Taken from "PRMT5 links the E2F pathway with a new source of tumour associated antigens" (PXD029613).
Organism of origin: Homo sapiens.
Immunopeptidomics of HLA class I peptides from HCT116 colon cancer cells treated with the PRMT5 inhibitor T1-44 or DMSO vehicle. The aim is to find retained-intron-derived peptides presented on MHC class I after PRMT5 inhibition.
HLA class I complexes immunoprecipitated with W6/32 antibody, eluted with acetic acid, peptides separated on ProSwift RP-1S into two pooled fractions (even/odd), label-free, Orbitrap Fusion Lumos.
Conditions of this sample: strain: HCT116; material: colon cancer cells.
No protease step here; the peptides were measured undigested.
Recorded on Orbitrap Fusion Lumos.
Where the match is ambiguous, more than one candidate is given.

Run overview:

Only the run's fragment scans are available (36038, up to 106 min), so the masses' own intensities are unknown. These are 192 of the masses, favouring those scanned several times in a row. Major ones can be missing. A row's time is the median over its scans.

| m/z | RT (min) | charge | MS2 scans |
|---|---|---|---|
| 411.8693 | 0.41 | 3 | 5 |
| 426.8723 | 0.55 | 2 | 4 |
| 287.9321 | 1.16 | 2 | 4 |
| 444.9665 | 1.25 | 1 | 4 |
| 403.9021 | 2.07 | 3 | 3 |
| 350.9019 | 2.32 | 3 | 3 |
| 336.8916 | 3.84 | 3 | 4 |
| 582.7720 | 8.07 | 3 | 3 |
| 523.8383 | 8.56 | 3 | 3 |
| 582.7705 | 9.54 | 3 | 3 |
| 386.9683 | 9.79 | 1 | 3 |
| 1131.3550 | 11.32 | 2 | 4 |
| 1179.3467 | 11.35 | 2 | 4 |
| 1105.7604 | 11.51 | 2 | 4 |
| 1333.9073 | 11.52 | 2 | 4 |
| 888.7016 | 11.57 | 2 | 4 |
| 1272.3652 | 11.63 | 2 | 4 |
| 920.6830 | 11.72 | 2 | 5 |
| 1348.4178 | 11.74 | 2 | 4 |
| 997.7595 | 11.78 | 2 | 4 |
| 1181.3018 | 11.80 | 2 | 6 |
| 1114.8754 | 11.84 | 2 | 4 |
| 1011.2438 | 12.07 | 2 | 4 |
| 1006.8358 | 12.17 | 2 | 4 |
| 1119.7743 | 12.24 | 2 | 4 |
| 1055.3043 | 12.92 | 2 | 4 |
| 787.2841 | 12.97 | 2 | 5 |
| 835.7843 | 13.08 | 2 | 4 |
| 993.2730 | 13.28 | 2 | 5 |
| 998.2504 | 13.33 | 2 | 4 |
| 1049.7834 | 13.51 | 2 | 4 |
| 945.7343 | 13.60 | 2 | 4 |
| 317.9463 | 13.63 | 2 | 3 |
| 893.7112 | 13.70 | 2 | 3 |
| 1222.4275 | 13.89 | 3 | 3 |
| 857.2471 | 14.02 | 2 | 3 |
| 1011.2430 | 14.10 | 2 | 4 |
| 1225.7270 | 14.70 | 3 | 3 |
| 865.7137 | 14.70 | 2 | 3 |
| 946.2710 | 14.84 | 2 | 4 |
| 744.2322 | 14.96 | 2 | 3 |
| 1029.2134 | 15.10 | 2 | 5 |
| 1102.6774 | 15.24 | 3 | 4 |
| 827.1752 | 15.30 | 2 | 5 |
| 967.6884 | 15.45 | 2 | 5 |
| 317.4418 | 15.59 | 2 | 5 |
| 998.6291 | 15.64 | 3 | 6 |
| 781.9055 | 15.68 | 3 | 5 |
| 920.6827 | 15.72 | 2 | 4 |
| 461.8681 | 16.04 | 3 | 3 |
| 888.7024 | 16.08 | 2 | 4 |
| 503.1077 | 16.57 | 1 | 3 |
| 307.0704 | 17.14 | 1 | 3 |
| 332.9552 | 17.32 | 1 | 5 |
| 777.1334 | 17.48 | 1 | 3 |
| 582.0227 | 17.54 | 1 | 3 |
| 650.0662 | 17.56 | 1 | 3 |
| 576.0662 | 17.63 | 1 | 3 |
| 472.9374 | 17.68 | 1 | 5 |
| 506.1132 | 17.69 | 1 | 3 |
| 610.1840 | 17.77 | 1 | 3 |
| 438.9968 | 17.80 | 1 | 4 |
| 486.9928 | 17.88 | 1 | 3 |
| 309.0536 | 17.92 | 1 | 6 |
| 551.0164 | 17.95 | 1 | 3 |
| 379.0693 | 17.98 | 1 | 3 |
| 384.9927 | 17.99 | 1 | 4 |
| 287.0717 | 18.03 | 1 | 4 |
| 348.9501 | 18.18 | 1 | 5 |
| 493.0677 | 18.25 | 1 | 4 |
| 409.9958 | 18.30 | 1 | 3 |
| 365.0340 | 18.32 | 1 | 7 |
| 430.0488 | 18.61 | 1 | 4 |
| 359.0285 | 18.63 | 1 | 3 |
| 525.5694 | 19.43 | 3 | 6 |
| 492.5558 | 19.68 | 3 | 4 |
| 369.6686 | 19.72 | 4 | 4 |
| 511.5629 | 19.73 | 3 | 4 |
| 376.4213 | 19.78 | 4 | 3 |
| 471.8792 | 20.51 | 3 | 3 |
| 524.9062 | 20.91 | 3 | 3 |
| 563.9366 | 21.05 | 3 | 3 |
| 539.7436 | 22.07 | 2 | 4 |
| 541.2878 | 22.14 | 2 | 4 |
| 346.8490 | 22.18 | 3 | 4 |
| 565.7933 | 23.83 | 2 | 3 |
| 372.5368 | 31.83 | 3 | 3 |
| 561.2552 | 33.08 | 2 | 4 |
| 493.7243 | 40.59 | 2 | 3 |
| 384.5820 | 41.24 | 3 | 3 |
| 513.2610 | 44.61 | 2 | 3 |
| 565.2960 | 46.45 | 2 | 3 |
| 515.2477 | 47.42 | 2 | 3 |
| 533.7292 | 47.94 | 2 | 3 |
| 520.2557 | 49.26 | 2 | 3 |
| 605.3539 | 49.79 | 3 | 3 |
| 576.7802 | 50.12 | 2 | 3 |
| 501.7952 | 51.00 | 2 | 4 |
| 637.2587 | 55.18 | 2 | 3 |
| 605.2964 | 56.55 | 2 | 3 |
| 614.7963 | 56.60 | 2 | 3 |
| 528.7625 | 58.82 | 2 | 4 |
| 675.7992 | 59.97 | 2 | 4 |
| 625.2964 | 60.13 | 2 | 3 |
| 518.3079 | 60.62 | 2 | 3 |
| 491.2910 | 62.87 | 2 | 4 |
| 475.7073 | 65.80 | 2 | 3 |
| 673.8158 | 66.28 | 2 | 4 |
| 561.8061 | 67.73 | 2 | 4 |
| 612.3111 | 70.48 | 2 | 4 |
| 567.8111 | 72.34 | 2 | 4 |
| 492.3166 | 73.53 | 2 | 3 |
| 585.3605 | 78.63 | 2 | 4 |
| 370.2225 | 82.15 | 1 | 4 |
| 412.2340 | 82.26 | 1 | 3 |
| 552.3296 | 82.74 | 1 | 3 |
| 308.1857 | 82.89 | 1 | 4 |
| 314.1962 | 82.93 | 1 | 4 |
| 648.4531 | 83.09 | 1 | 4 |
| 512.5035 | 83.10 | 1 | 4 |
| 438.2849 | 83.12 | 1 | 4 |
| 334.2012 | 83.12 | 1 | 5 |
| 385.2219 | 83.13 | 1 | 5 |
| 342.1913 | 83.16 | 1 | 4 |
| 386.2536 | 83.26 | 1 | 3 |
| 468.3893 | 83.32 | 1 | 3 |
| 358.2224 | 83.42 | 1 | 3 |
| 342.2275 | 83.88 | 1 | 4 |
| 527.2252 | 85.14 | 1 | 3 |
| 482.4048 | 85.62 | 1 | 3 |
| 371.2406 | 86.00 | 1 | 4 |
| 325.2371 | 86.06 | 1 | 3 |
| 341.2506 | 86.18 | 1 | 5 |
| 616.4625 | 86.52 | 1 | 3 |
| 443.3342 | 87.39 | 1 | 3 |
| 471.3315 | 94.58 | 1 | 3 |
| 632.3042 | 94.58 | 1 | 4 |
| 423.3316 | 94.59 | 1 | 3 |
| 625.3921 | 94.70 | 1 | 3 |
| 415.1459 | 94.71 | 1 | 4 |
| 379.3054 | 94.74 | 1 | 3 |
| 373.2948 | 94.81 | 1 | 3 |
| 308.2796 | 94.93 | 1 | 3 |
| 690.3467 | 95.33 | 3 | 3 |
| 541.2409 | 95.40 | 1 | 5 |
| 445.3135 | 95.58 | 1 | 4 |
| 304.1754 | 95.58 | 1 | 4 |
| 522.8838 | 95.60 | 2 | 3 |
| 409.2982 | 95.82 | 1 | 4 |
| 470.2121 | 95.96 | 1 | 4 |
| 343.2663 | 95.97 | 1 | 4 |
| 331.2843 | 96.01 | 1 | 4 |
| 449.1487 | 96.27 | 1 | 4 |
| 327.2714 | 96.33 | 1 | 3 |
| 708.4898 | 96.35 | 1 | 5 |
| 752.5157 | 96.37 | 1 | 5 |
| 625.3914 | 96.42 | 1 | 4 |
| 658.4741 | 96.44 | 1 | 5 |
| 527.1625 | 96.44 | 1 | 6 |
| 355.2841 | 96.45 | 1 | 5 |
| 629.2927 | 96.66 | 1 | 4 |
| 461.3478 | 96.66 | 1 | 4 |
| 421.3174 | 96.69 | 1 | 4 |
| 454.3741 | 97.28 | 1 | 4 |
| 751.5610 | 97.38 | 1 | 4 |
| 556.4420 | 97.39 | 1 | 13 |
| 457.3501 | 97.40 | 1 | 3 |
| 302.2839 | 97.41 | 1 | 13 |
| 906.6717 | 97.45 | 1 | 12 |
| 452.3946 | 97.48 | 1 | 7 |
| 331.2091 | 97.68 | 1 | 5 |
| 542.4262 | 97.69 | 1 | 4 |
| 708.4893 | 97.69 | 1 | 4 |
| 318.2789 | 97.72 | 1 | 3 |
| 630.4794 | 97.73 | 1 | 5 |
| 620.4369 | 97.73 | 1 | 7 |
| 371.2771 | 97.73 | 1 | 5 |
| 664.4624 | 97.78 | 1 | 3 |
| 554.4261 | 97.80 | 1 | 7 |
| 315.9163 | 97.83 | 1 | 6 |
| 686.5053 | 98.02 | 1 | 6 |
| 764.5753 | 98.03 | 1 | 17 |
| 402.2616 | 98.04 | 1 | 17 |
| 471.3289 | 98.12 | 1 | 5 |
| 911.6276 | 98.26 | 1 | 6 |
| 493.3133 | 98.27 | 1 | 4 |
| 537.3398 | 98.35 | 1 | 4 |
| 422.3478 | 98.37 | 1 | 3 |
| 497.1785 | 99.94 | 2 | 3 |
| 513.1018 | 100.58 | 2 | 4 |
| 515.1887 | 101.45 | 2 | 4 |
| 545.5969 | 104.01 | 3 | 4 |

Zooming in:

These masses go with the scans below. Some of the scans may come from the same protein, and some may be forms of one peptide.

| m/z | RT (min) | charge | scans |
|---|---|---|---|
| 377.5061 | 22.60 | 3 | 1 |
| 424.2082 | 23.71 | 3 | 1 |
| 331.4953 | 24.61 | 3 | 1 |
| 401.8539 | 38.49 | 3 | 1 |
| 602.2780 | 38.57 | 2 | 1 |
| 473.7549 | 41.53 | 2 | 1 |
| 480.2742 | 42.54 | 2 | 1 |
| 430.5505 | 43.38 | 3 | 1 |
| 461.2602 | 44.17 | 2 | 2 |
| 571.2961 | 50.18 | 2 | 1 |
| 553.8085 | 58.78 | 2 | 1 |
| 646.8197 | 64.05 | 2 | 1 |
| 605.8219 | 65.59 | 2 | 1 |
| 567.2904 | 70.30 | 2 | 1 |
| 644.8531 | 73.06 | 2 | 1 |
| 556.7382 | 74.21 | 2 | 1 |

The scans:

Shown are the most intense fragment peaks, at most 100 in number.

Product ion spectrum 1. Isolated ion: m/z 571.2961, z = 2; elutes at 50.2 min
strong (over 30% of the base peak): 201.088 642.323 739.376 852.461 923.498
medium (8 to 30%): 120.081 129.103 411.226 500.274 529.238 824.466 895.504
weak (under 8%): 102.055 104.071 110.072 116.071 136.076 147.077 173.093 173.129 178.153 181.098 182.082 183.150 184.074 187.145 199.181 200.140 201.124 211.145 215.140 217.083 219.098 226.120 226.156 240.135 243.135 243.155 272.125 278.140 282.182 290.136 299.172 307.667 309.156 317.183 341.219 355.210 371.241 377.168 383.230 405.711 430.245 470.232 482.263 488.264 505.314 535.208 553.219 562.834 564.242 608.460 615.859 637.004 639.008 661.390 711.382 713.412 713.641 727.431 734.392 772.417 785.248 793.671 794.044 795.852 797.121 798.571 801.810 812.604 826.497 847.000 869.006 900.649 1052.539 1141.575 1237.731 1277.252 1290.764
Peaks accounted for: 219.098 y2 +EA | 290.136 y3 +A | 500.274 y5 +PL | 529.238 b4 | 642.323 b5 +L | 739.376 b6 +P | 852.461 b7 +L | 923.498 b8 +A | 1052.539 b9 +E | 201.088 y2-H2O | 272.125 y3-H2O | 482.263 y5-H2O | 711.382 a6 | 824.466 a7 | 895.504 a8 | 183.150 internal LP-CO | 211.145 internal LP | 282.182 internal PLA | 411.226 internal PLAE | 102.055 immonium E
Matches:
1. REQDLPLAEA (firm)

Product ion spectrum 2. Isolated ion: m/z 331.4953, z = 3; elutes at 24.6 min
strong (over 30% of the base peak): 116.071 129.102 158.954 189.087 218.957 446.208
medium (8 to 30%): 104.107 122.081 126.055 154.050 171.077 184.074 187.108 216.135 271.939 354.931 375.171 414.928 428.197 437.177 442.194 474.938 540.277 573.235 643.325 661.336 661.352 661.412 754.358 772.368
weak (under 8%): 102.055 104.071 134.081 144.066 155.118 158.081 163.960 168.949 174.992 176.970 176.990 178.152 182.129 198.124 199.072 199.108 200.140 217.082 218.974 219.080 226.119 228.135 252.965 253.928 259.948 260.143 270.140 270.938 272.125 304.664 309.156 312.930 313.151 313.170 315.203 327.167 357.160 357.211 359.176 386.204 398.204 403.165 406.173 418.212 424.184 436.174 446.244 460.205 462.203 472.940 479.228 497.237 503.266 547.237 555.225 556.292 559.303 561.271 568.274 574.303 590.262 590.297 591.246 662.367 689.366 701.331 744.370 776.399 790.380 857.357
Peaks accounted for: 116.071 y1 +P | 187.108 y2 +A | 315.203 y3 +K | 446.244 y4 +M | 561.271 y5 +D | 689.366 y6 +K | 776.399 y7 +S | 217.082 b2 +SE | 547.237 b5 +SKD | 199.072 b2-H2O | 189.087 a2 | 102.055 immonium E
Matches:
1. SESKDMKAP (firm)

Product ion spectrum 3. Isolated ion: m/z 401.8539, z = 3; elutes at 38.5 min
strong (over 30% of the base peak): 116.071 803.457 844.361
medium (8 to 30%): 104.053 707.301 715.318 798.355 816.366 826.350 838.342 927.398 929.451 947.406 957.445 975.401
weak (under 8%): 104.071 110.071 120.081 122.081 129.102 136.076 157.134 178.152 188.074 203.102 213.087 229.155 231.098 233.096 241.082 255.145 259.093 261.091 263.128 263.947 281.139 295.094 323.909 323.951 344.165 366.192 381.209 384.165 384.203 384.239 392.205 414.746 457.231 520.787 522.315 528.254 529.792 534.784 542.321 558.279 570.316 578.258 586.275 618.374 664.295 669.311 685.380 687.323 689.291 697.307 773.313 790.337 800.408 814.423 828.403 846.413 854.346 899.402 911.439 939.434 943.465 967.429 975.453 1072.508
Peaks accounted for: 116.071 y1 +P | 229.155 y2 +I | 522.315 y4 +RH | 685.380 y5 +Y | 814.423 y6 +E | 943.465 y7 +E | 1072.508 y8 +E | 261.091 b2 +ME | 838.342 b6 | 975.401 b7 +H | 233.096 a2 | 947.406 a7 | 457.231 internal YRH | 570.316 internal YRHI | 578.258 internal EEYR | 586.275 internal EYRH | 104.053 immonium M | 110.071 immonium H | 136.076 immonium Y
Matches:
1. MEEEYRHIP (firm)

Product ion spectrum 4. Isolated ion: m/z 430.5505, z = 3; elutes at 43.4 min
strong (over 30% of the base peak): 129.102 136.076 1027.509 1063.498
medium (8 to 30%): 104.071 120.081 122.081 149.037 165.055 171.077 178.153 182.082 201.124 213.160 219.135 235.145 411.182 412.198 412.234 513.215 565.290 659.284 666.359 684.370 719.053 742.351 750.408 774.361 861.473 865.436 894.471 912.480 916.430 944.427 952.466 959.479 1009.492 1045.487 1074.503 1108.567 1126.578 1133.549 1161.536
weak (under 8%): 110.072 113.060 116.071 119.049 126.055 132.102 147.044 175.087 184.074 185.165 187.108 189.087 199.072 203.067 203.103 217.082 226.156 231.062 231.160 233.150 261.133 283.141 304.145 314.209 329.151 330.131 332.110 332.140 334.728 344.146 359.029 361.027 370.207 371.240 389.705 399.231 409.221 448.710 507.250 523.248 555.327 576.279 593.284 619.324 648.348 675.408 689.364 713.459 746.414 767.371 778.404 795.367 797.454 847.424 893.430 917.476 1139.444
Peaks accounted for: 132.102 y1 +L | 233.150 y2 +T | 370.207 y3 +H | 555.327 y5 +KG | 684.370 y6 +E | 797.454 y7 +I | 399.231 y7^2 | 912.480 y8 +D | 1027.509 y9 +D | 1126.578 y10 +V | 409.221 y4-H2O | 666.359 y6-H2O | 894.471 y8-H2O | 1009.492 y9-H2O | 1108.567 y10-H2O | 235.145 a2 | 330.131 internal VDD | 344.146 internal DDI | 110.072 immonium H | 136.076 immonium Y
Matches:
1. YVDDIEKGHTL (firm)

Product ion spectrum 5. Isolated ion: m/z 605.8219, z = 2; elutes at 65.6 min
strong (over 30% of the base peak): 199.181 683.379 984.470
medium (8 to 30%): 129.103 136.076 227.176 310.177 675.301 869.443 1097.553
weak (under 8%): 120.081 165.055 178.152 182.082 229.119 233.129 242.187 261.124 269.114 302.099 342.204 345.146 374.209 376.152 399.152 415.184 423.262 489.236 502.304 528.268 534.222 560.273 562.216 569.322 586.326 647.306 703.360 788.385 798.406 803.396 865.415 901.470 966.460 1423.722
Peaks accounted for: 182.082 y1 +Y | 310.177 y2 +K | 423.262 y3 +L | 586.326 y4 +Y | 683.379 y5 +P | 798.406 y6 +D | 869.443 y7 +A | 984.470 y8 +D | 1097.553 y9 +I | 227.176 b2 +LI | 342.204 b3 +D | 528.268 b5 +AD | 788.385 b7 +PY | 901.470 b8 +L | 966.460 y8-H2O | 199.181 a2 | 229.119 internal ID | 233.129 internal PY-CO | 242.187 internal LK | 261.124 internal PY | 302.099 internal DAD | 374.209 internal PYL | 376.152 internal DPY | 399.152 internal DADP | 415.184 internal IDAD | 489.236 internal DPYL | 502.304 internal PYLK | 136.076 immonium Y
Matches:
1. LIDADPYLKY (firm)

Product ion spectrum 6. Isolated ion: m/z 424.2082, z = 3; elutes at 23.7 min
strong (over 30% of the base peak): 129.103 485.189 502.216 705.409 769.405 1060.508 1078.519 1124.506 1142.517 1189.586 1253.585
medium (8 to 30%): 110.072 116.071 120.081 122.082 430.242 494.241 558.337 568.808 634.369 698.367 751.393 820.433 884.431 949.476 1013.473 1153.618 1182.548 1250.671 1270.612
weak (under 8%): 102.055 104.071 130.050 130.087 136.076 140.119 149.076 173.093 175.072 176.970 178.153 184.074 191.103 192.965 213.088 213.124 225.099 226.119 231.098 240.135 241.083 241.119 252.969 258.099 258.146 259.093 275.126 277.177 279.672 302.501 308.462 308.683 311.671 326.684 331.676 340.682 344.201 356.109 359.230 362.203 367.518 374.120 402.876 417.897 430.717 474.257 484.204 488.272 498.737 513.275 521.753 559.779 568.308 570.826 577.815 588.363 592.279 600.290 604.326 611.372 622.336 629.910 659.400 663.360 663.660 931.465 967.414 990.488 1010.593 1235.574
Peaks accounted for: 191.103 y2 +TA | 494.241 y4 +RM[Oxidation] | 622.336 y5 +K | 311.671 y5^2 | 769.405 y6 +F | 884.431 y7 +D | 1013.473 y8 +E | 1142.517 y9 +E | 258.146 b2 +KE | 502.216 b4 +ED | 173.093 y2-H2O | 430.242 y4-CH4SO | 558.337 y5-CH4SO | 604.326 y5-H2O | 279.672 y5-CH4SO^2 | 705.409 y6-CH4SO | 751.393 y6-H2O | 820.433 y7-CH4SO | 949.476 y8-CH4SO | 1078.519 y9-CH4SO | 1124.506 y9-H2O | 240.135 b2-H2O | 241.119 b2-NH3 | 484.204 b4-H2O | 485.189 b4-NH3 | 402.876 p-CH4SO^3 | 1270.612 p | 356.109 internal EED-H2O | 374.120 internal EED | 102.055 immonium E | 120.081 immonium F
Matches:
1. KEEDFKRM[Oxidation]TA (firm)

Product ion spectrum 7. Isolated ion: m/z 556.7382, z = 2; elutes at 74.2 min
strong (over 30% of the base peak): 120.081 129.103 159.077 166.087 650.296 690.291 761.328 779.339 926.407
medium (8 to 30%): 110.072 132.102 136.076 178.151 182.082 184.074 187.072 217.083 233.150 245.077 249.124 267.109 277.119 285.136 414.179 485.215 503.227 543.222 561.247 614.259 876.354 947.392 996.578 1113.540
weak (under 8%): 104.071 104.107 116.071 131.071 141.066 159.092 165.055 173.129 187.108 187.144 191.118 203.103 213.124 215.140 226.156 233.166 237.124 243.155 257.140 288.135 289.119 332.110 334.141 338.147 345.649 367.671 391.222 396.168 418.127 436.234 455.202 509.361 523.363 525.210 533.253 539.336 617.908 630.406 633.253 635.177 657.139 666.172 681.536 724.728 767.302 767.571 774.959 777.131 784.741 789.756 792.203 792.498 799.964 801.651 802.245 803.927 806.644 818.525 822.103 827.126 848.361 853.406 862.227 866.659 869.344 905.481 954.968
Peaks accounted for: 166.087 y1 +F | 237.124 y2 +A | 503.227 y4 +HE | 650.296 y5 +F | 779.339 y6 +E | 926.407 y7 +F | 187.072 b2 +DA | 334.141 b3 +F | 876.354 b7 | 947.392 b8 +A | 485.215 y4-H2O | 761.328 y6-H2O | 159.077 a2 | 848.361 a7 | 249.124 internal FE-CO | 257.140 internal FH-CO | 267.109 internal HE | 277.119 internal FE | 285.136 internal FH | 338.147 internal HEA | 396.168 internal EFH-H2O | 414.179 internal EFH | 543.222 internal EFHE | 561.247 internal FEFH | 110.072 immonium H | 120.081 immonium F
Matches:
1. DAFEFHEAF (good)

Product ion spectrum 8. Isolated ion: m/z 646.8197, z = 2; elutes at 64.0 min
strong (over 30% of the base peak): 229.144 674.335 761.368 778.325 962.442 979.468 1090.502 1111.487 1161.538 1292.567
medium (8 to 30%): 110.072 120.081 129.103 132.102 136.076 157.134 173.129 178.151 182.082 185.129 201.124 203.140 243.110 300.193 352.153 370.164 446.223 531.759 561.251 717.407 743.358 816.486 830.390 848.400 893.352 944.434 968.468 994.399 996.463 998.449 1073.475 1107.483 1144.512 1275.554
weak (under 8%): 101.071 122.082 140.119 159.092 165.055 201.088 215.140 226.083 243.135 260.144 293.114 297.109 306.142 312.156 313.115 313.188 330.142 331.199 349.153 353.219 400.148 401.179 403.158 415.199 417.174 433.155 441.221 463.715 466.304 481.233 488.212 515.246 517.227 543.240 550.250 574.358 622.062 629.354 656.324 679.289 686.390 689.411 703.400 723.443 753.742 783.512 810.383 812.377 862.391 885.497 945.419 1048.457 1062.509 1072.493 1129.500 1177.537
Peaks accounted for: 132.102 y1 +I | 203.140 y2 +A | 331.199 y3 +Q | 260.144 b2 +KM | 446.223 b3 +W | 561.251 b4 +D | 674.335 b5 +L | 761.368 b6 +S | 848.400 b7 +S | 962.442 b8 +N | 1090.502 b9 +Q | 1161.538 b10 +A | 185.129 y2-H2O | 313.188 y3-H2O | 515.246 y5-NH3 | 543.240 b4-H2O | 656.324 b5-H2O | 743.358 b6-H2O | 830.390 b7-H2O | 944.434 b8-H2O | 945.419 b8-NH3 | 1072.493 b9-H2O | 1073.475 b9-NH3 | 1144.512 b10-NH3 | 1062.509 a9 | 173.129 internal LS-CO | 201.124 internal LS | 243.110 internal NQ | 330.142 internal SNQ | 401.179 internal SNQA | 415.199 internal WDL | 417.174 internal SSNQ | 433.155 internal MWD | 101.071 immonium Q | 159.092 immonium W
Matches:
1. KMWDLSSNQAI (firm)

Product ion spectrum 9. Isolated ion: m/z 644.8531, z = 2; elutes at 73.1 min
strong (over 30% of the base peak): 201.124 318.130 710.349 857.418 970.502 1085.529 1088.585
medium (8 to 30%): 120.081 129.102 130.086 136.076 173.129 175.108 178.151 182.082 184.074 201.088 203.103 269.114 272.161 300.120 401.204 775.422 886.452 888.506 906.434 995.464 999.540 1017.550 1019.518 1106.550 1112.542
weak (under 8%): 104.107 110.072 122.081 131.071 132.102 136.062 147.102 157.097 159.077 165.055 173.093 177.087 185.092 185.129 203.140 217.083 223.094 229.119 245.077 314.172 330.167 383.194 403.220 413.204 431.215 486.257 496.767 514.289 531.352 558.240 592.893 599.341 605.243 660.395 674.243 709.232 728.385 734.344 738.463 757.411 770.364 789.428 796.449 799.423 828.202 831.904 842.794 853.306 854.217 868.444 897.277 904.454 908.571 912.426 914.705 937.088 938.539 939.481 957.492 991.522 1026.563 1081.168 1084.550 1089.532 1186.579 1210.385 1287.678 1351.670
Peaks accounted for: 132.102 y1 +L | 203.140 y2 +A | 531.352 y5 +KIS | 660.395 y6 +E | 775.422 y7 +D | 888.506 y8 +L | 1017.550 y9 +E | 1088.585 y10 +A | 201.124 b2 +SL | 272.161 b3 +A | 401.204 b4 +E | 514.289 b5 +L | 886.452 b8 +DEK | 999.540 b9 +I | 185.129 y2-H2O | 757.411 y7-H2O | 383.194 b4-H2O | 868.444 b8-H2O | 173.129 a2 | 314.172 internal LAE | 486.257 internal LDEK
Matches:
1. SLAELDEKISAL (firm)
Probable second peptide in the scan: TTDLFGRDLSY, charge 2, m/z 644.31; its peaks: 182.082 y1 | 203.103 b2 | 269.114 y2 | 318.130 b3 | 431.215 b4 | 710.349 y6 | 857.418 y7 | 906.434 b8 | 970.502 y8 | 1019.518 b9 | 1085.529 y9 | 1106.550 b10 | 1186.579 y10

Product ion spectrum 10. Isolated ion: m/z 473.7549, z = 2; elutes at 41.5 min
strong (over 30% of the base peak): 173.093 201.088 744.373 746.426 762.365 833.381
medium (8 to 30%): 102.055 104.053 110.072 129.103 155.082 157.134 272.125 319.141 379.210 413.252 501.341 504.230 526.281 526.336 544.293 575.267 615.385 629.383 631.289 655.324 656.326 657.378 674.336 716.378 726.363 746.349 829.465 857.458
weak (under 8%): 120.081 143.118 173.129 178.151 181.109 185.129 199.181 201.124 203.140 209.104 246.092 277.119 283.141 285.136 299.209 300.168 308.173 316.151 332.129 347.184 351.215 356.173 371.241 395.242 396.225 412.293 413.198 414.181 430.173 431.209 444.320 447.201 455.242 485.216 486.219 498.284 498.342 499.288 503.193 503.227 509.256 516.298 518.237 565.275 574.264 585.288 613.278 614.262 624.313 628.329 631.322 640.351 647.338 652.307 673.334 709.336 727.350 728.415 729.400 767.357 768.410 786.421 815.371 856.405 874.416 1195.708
Peaks accounted for: 203.140 y2 +IA | 444.320 y4 +KL | 501.341 y5 +G | 615.385 y6 +N | 746.426 y7 +M | 201.088 b2 +AE | 332.129 b3 +M | 503.193 b5 +NG | 631.289 b6 +K | 316.151 b6^2 | 744.373 b7 +L | 857.458 b8 +I | 185.129 y2-H2O | 729.400 y7-NH3 | 613.278 b6-H2O | 614.262 b6-NH3 | 726.363 b7-H2O | 727.350 b7-NH3 | 173.093 a2 | 716.378 a7 | 829.465 a8 | 246.092 internal MN | 299.209 internal GKL | 300.168 internal NGK | 412.293 internal GKLI | 413.252 internal NGKL | 431.209 internal MNGK | 102.055 immonium E | 104.053 immonium M
Matches:
1. AEMNGKLIA (firm)
Probable second peptide in the scan: AEAVAHFEA, charge 2, m/z 472.73; its peaks: 272.125 b3 | 503.227 y4 | 574.264 y5 | 673.334 y6

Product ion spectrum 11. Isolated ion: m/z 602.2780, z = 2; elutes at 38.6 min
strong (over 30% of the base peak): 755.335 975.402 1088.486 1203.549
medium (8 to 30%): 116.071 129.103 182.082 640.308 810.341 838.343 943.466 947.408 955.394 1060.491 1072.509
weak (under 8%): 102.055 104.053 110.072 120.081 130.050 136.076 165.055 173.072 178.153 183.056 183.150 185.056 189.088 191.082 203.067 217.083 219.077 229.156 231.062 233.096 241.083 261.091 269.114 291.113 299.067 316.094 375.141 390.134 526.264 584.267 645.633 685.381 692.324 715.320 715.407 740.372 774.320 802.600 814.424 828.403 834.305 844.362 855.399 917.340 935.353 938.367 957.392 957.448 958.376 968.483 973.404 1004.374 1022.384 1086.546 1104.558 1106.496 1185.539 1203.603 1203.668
The same neutral mass as scan 3, at another charge and at about the same time. Shared peaks include that scan's b6, b7, y1, y2, y5, y6, y7 and y8.
Peaks accounted for: 116.071 y1 +P | 229.156 y2 +I | 685.381 y5 +YRH | 814.424 y6 +E | 943.466 y7 +E | 1072.509 y8 +E | 261.091 b2 +ME | 390.134 b3 +E | 838.343 b6 +EYR | 975.402 b7 +H | 1088.486 b8 +I | 957.392 b7-H2O | 958.376 b7-NH3 | 233.096 a2 | 947.408 a7 | 1060.491 a8 | 1203.549 p | 102.055 immonium E | 104.053 immonium M | 110.072 immonium H | 136.076 immonium Y
Matches:
1. MEEEYRHIP (firm)

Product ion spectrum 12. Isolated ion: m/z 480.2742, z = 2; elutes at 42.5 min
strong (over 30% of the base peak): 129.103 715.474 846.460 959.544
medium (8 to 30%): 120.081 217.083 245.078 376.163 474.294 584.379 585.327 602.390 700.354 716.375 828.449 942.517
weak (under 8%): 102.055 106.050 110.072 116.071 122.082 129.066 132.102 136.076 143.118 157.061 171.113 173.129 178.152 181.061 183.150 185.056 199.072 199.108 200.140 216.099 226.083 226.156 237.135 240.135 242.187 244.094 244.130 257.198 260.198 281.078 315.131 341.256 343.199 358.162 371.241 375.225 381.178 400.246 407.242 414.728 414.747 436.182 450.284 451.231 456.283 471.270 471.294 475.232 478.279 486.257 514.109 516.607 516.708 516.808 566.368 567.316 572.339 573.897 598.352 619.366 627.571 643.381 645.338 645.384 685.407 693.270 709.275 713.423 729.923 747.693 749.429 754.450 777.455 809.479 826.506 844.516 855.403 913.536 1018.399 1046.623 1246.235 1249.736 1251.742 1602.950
Peaks accounted for: 132.102 y1 +I | 260.198 y2 +K | 375.225 y3 +D | 474.294 y4 +V | 602.390 y5 +K | 715.474 y6 +L | 844.516 y7 +E | 245.078 b2 +DE | 358.162 b3 +L | 486.257 b4 +K | 585.327 b5 +V | 700.354 b6 +D | 828.449 b7 +K | 414.728 b7^2 | 242.187 y2-H2O | 456.283 y4-H2O | 584.379 y5-H2O | 826.506 y7-H2O | 567.316 b5-H2O | 217.083 a2 | 471.270 p-H2O^2 | 959.544 p | 341.256 internal LKV | 343.199 internal KVD | 471.294 internal KVDK | 102.055 immonium E
Matches:
1. DELKVDKI (firm)

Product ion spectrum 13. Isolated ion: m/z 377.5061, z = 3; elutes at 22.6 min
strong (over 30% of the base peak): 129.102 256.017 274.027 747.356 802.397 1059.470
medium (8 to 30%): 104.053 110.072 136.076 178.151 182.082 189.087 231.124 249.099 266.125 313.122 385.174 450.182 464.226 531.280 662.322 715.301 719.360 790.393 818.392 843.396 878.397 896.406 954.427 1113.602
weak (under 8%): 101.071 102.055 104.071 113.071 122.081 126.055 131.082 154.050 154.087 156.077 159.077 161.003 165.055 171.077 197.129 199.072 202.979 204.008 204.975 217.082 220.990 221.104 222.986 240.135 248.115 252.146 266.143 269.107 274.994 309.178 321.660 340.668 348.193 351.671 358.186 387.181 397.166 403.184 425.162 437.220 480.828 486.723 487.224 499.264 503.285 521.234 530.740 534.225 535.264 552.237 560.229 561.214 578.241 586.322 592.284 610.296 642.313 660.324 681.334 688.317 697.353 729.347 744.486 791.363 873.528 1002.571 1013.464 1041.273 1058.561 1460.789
Peaks accounted for: 182.082 y1 +Y | 313.122 y2 +M | 450.182 y3 +H | 578.241 y4 +Q | 715.301 y5 +H | 843.396 y6 +K | 486.723 y7^2 +E | 1059.470 y8 +S | 159.077 b2 +AS | 681.334 b6 | 818.392 b7 +H | 560.229 y4-H2O | 561.214 y4-NH3 | 954.427 y7-H2O | 521.234 y8-H2O^2 | 535.264 b5-H2O | 131.082 a2 | 790.393 a7 | 397.166 internal QHM | 403.184 internal HQH | 531.280 internal KHQH | 534.225 internal HQHM | 101.071 immonium Q | 102.055 immonium E | 104.053 immonium M | 110.072 immonium H | 136.076 immonium Y
Matches:
1. ASEKHQHMY (firm)

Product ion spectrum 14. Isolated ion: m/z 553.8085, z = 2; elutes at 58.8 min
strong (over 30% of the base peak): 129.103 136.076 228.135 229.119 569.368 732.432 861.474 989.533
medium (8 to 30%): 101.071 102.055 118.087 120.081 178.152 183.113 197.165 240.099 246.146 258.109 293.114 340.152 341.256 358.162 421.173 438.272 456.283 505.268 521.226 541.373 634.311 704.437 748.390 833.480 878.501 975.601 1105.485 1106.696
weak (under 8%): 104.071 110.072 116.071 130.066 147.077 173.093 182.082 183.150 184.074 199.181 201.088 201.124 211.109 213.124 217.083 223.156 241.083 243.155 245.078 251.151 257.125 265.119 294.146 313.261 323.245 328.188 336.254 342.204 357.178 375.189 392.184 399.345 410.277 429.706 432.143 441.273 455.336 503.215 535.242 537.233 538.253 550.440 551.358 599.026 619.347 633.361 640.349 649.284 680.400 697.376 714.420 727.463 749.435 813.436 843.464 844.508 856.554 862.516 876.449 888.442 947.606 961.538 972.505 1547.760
Peaks accounted for: 118.087 y1 +V | 246.146 y2 +Q | 375.189 y3 +E | 878.501 y7 | 229.119 b2 +EV | 328.188 b3 +V | 456.283 b4 +K | 619.347 b5 +Y | 732.432 b6 +L | 861.474 b7 +E | 989.533 b8 +Q | 228.135 y2-H2O | 357.178 y3-H2O | 358.162 y3-NH3 | 634.311 y5-NH3 | 211.109 b2-H2O | 438.272 b4-H2O | 714.420 b6-H2O | 843.464 b7-H2O | 972.505 b8-NH3 | 102.055 a1 | 201.124 a2 | 704.437 a6 | 833.480 a7 | 961.538 a8 | 240.099 internal EQ-H2O | 258.109 internal EQ | 101.071 immonium Q | 136.076 immonium Y
Matches:
1. EVVKYLEQV (fair)
2. EVVKYLQEV (speculative)

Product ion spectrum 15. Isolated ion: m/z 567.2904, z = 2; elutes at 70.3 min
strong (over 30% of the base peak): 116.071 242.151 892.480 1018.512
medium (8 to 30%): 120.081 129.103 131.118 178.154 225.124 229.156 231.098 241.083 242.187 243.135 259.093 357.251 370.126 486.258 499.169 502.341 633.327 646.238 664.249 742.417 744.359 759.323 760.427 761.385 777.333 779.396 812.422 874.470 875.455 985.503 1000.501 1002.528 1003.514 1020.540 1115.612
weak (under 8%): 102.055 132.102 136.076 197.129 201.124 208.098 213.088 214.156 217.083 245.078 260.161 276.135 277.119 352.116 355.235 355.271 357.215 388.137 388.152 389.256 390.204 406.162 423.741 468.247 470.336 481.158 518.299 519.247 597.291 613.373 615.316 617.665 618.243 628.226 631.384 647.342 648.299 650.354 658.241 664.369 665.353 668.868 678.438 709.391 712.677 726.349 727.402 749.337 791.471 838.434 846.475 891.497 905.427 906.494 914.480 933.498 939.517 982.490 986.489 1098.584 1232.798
Peaks accounted for: 116.071 y1 +P | 229.156 y2 +L | 357.251 y3 +K | 470.336 y4 +L | 259.093 b2 +EE | 388.137 b3 +E | 664.249 b5 +EF | 777.333 b6 +L | 905.427 b7 +K | 1018.512 b8 +L | 241.083 b2-H2O | 370.126 b3-H2O | 499.169 b4-H2O | 646.238 b5-H2O | 759.323 b6-H2O | 1000.501 b8-H2O | 102.055 a1 | 231.098 a2 | 749.337 a6 | 355.271 internal LKL | 388.152 internal EEF-H2O | 389.256 internal FLK | 390.204 internal EFL | 406.162 internal EEF | 502.341 internal FLKL | 518.299 internal EFLK | 519.247 internal EEFL | 120.081 immonium F
Matches:
1. EEEEFLKLP (firm)
Probable second peptide in the scan: LQLDKEFQL, charge 2, m/z 567.31; its peaks: 132.102 y1 | 242.151 b2 | 260.161 y2 | 355.235 b3 | 664.369 y5 | 727.402 b6 | 779.396 y6 | 874.470 b7 | 892.480 y7 | 1002.528 b8 | 1020.540 y8

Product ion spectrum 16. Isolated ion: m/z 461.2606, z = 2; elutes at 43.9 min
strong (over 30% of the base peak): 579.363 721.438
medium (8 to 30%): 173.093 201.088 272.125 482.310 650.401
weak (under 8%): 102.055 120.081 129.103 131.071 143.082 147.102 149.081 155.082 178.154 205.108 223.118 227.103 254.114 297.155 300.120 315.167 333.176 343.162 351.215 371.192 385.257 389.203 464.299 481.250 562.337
Peaks accounted for: 385.257 y3 +LRP | 482.310 y4 +P | 579.363 y5 +P | 650.401 y6 +A | 721.438 y7 +A | 201.088 b2 +AE | 272.125 b3 +A | 343.162 b4 +A | 464.299 y4-H2O | 562.337 y5-NH3 | 254.114 b3-H2O | 173.093 a2 | 315.167 a4 | 143.082 internal AA | 102.055 immonium E
Matches:
1. AEAAPPLRP (firm)

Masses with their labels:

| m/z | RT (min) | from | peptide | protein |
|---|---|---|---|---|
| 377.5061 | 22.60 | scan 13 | ASEKHQHMY | CPT1A |
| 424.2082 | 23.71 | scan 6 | KEEDFKRM[Oxidation]TA | CPT1A |
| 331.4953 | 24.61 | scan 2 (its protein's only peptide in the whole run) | SESKDMKAP | TTC39C (rests on one peptide) |
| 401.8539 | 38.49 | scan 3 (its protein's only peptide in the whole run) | MEEEYRHIP | FUT2 (rests on one peptide) |
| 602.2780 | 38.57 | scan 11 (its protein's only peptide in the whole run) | MEEEYRHIP | FUT2 (rests on one peptide) |
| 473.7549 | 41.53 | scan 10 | AEMNGKLIA | IVNS1ABP |
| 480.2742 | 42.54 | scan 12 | DELKVDKI | NUP155 |
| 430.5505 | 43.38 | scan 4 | YVDDIEKGHTL | KANK2 |
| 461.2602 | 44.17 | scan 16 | AEAAPPLRP | CAMSAP1 |
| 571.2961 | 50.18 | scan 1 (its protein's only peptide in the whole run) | REQDLPLAEA | SYAP1 (rests on one peptide) |
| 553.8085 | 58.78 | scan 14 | EVVKYLEQV (uncertain) | - |
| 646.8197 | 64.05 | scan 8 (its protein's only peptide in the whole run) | KMWDLSSNQAI | RAE1 (rests on one peptide) |
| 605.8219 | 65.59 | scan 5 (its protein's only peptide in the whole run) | LIDADPYLKY | CCNA2 (rests on one peptide) |
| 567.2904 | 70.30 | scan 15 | EEEEFLKLP | IVNS1ABP |
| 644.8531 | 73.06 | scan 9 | SLAELDEKISAL | MBIP |
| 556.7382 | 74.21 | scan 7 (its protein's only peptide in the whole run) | DAFEFHEAF | HADHB (rests on one peptide) |

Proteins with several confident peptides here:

- Scans 6 and 13: 2 peptides of Carnitine O-palmitoyltransferase 1, liver isoform (CPT1A, P50416). These scans cover residues 195-204 and 636-644 of its 773 residues.
- Scans 10 and 15: 2 peptides of Influenza virus NS1A-binding protein (IVNS1ABP, Q9Y6Y0). These scans cover residues 166-174 and 364-372 of its 642 residues.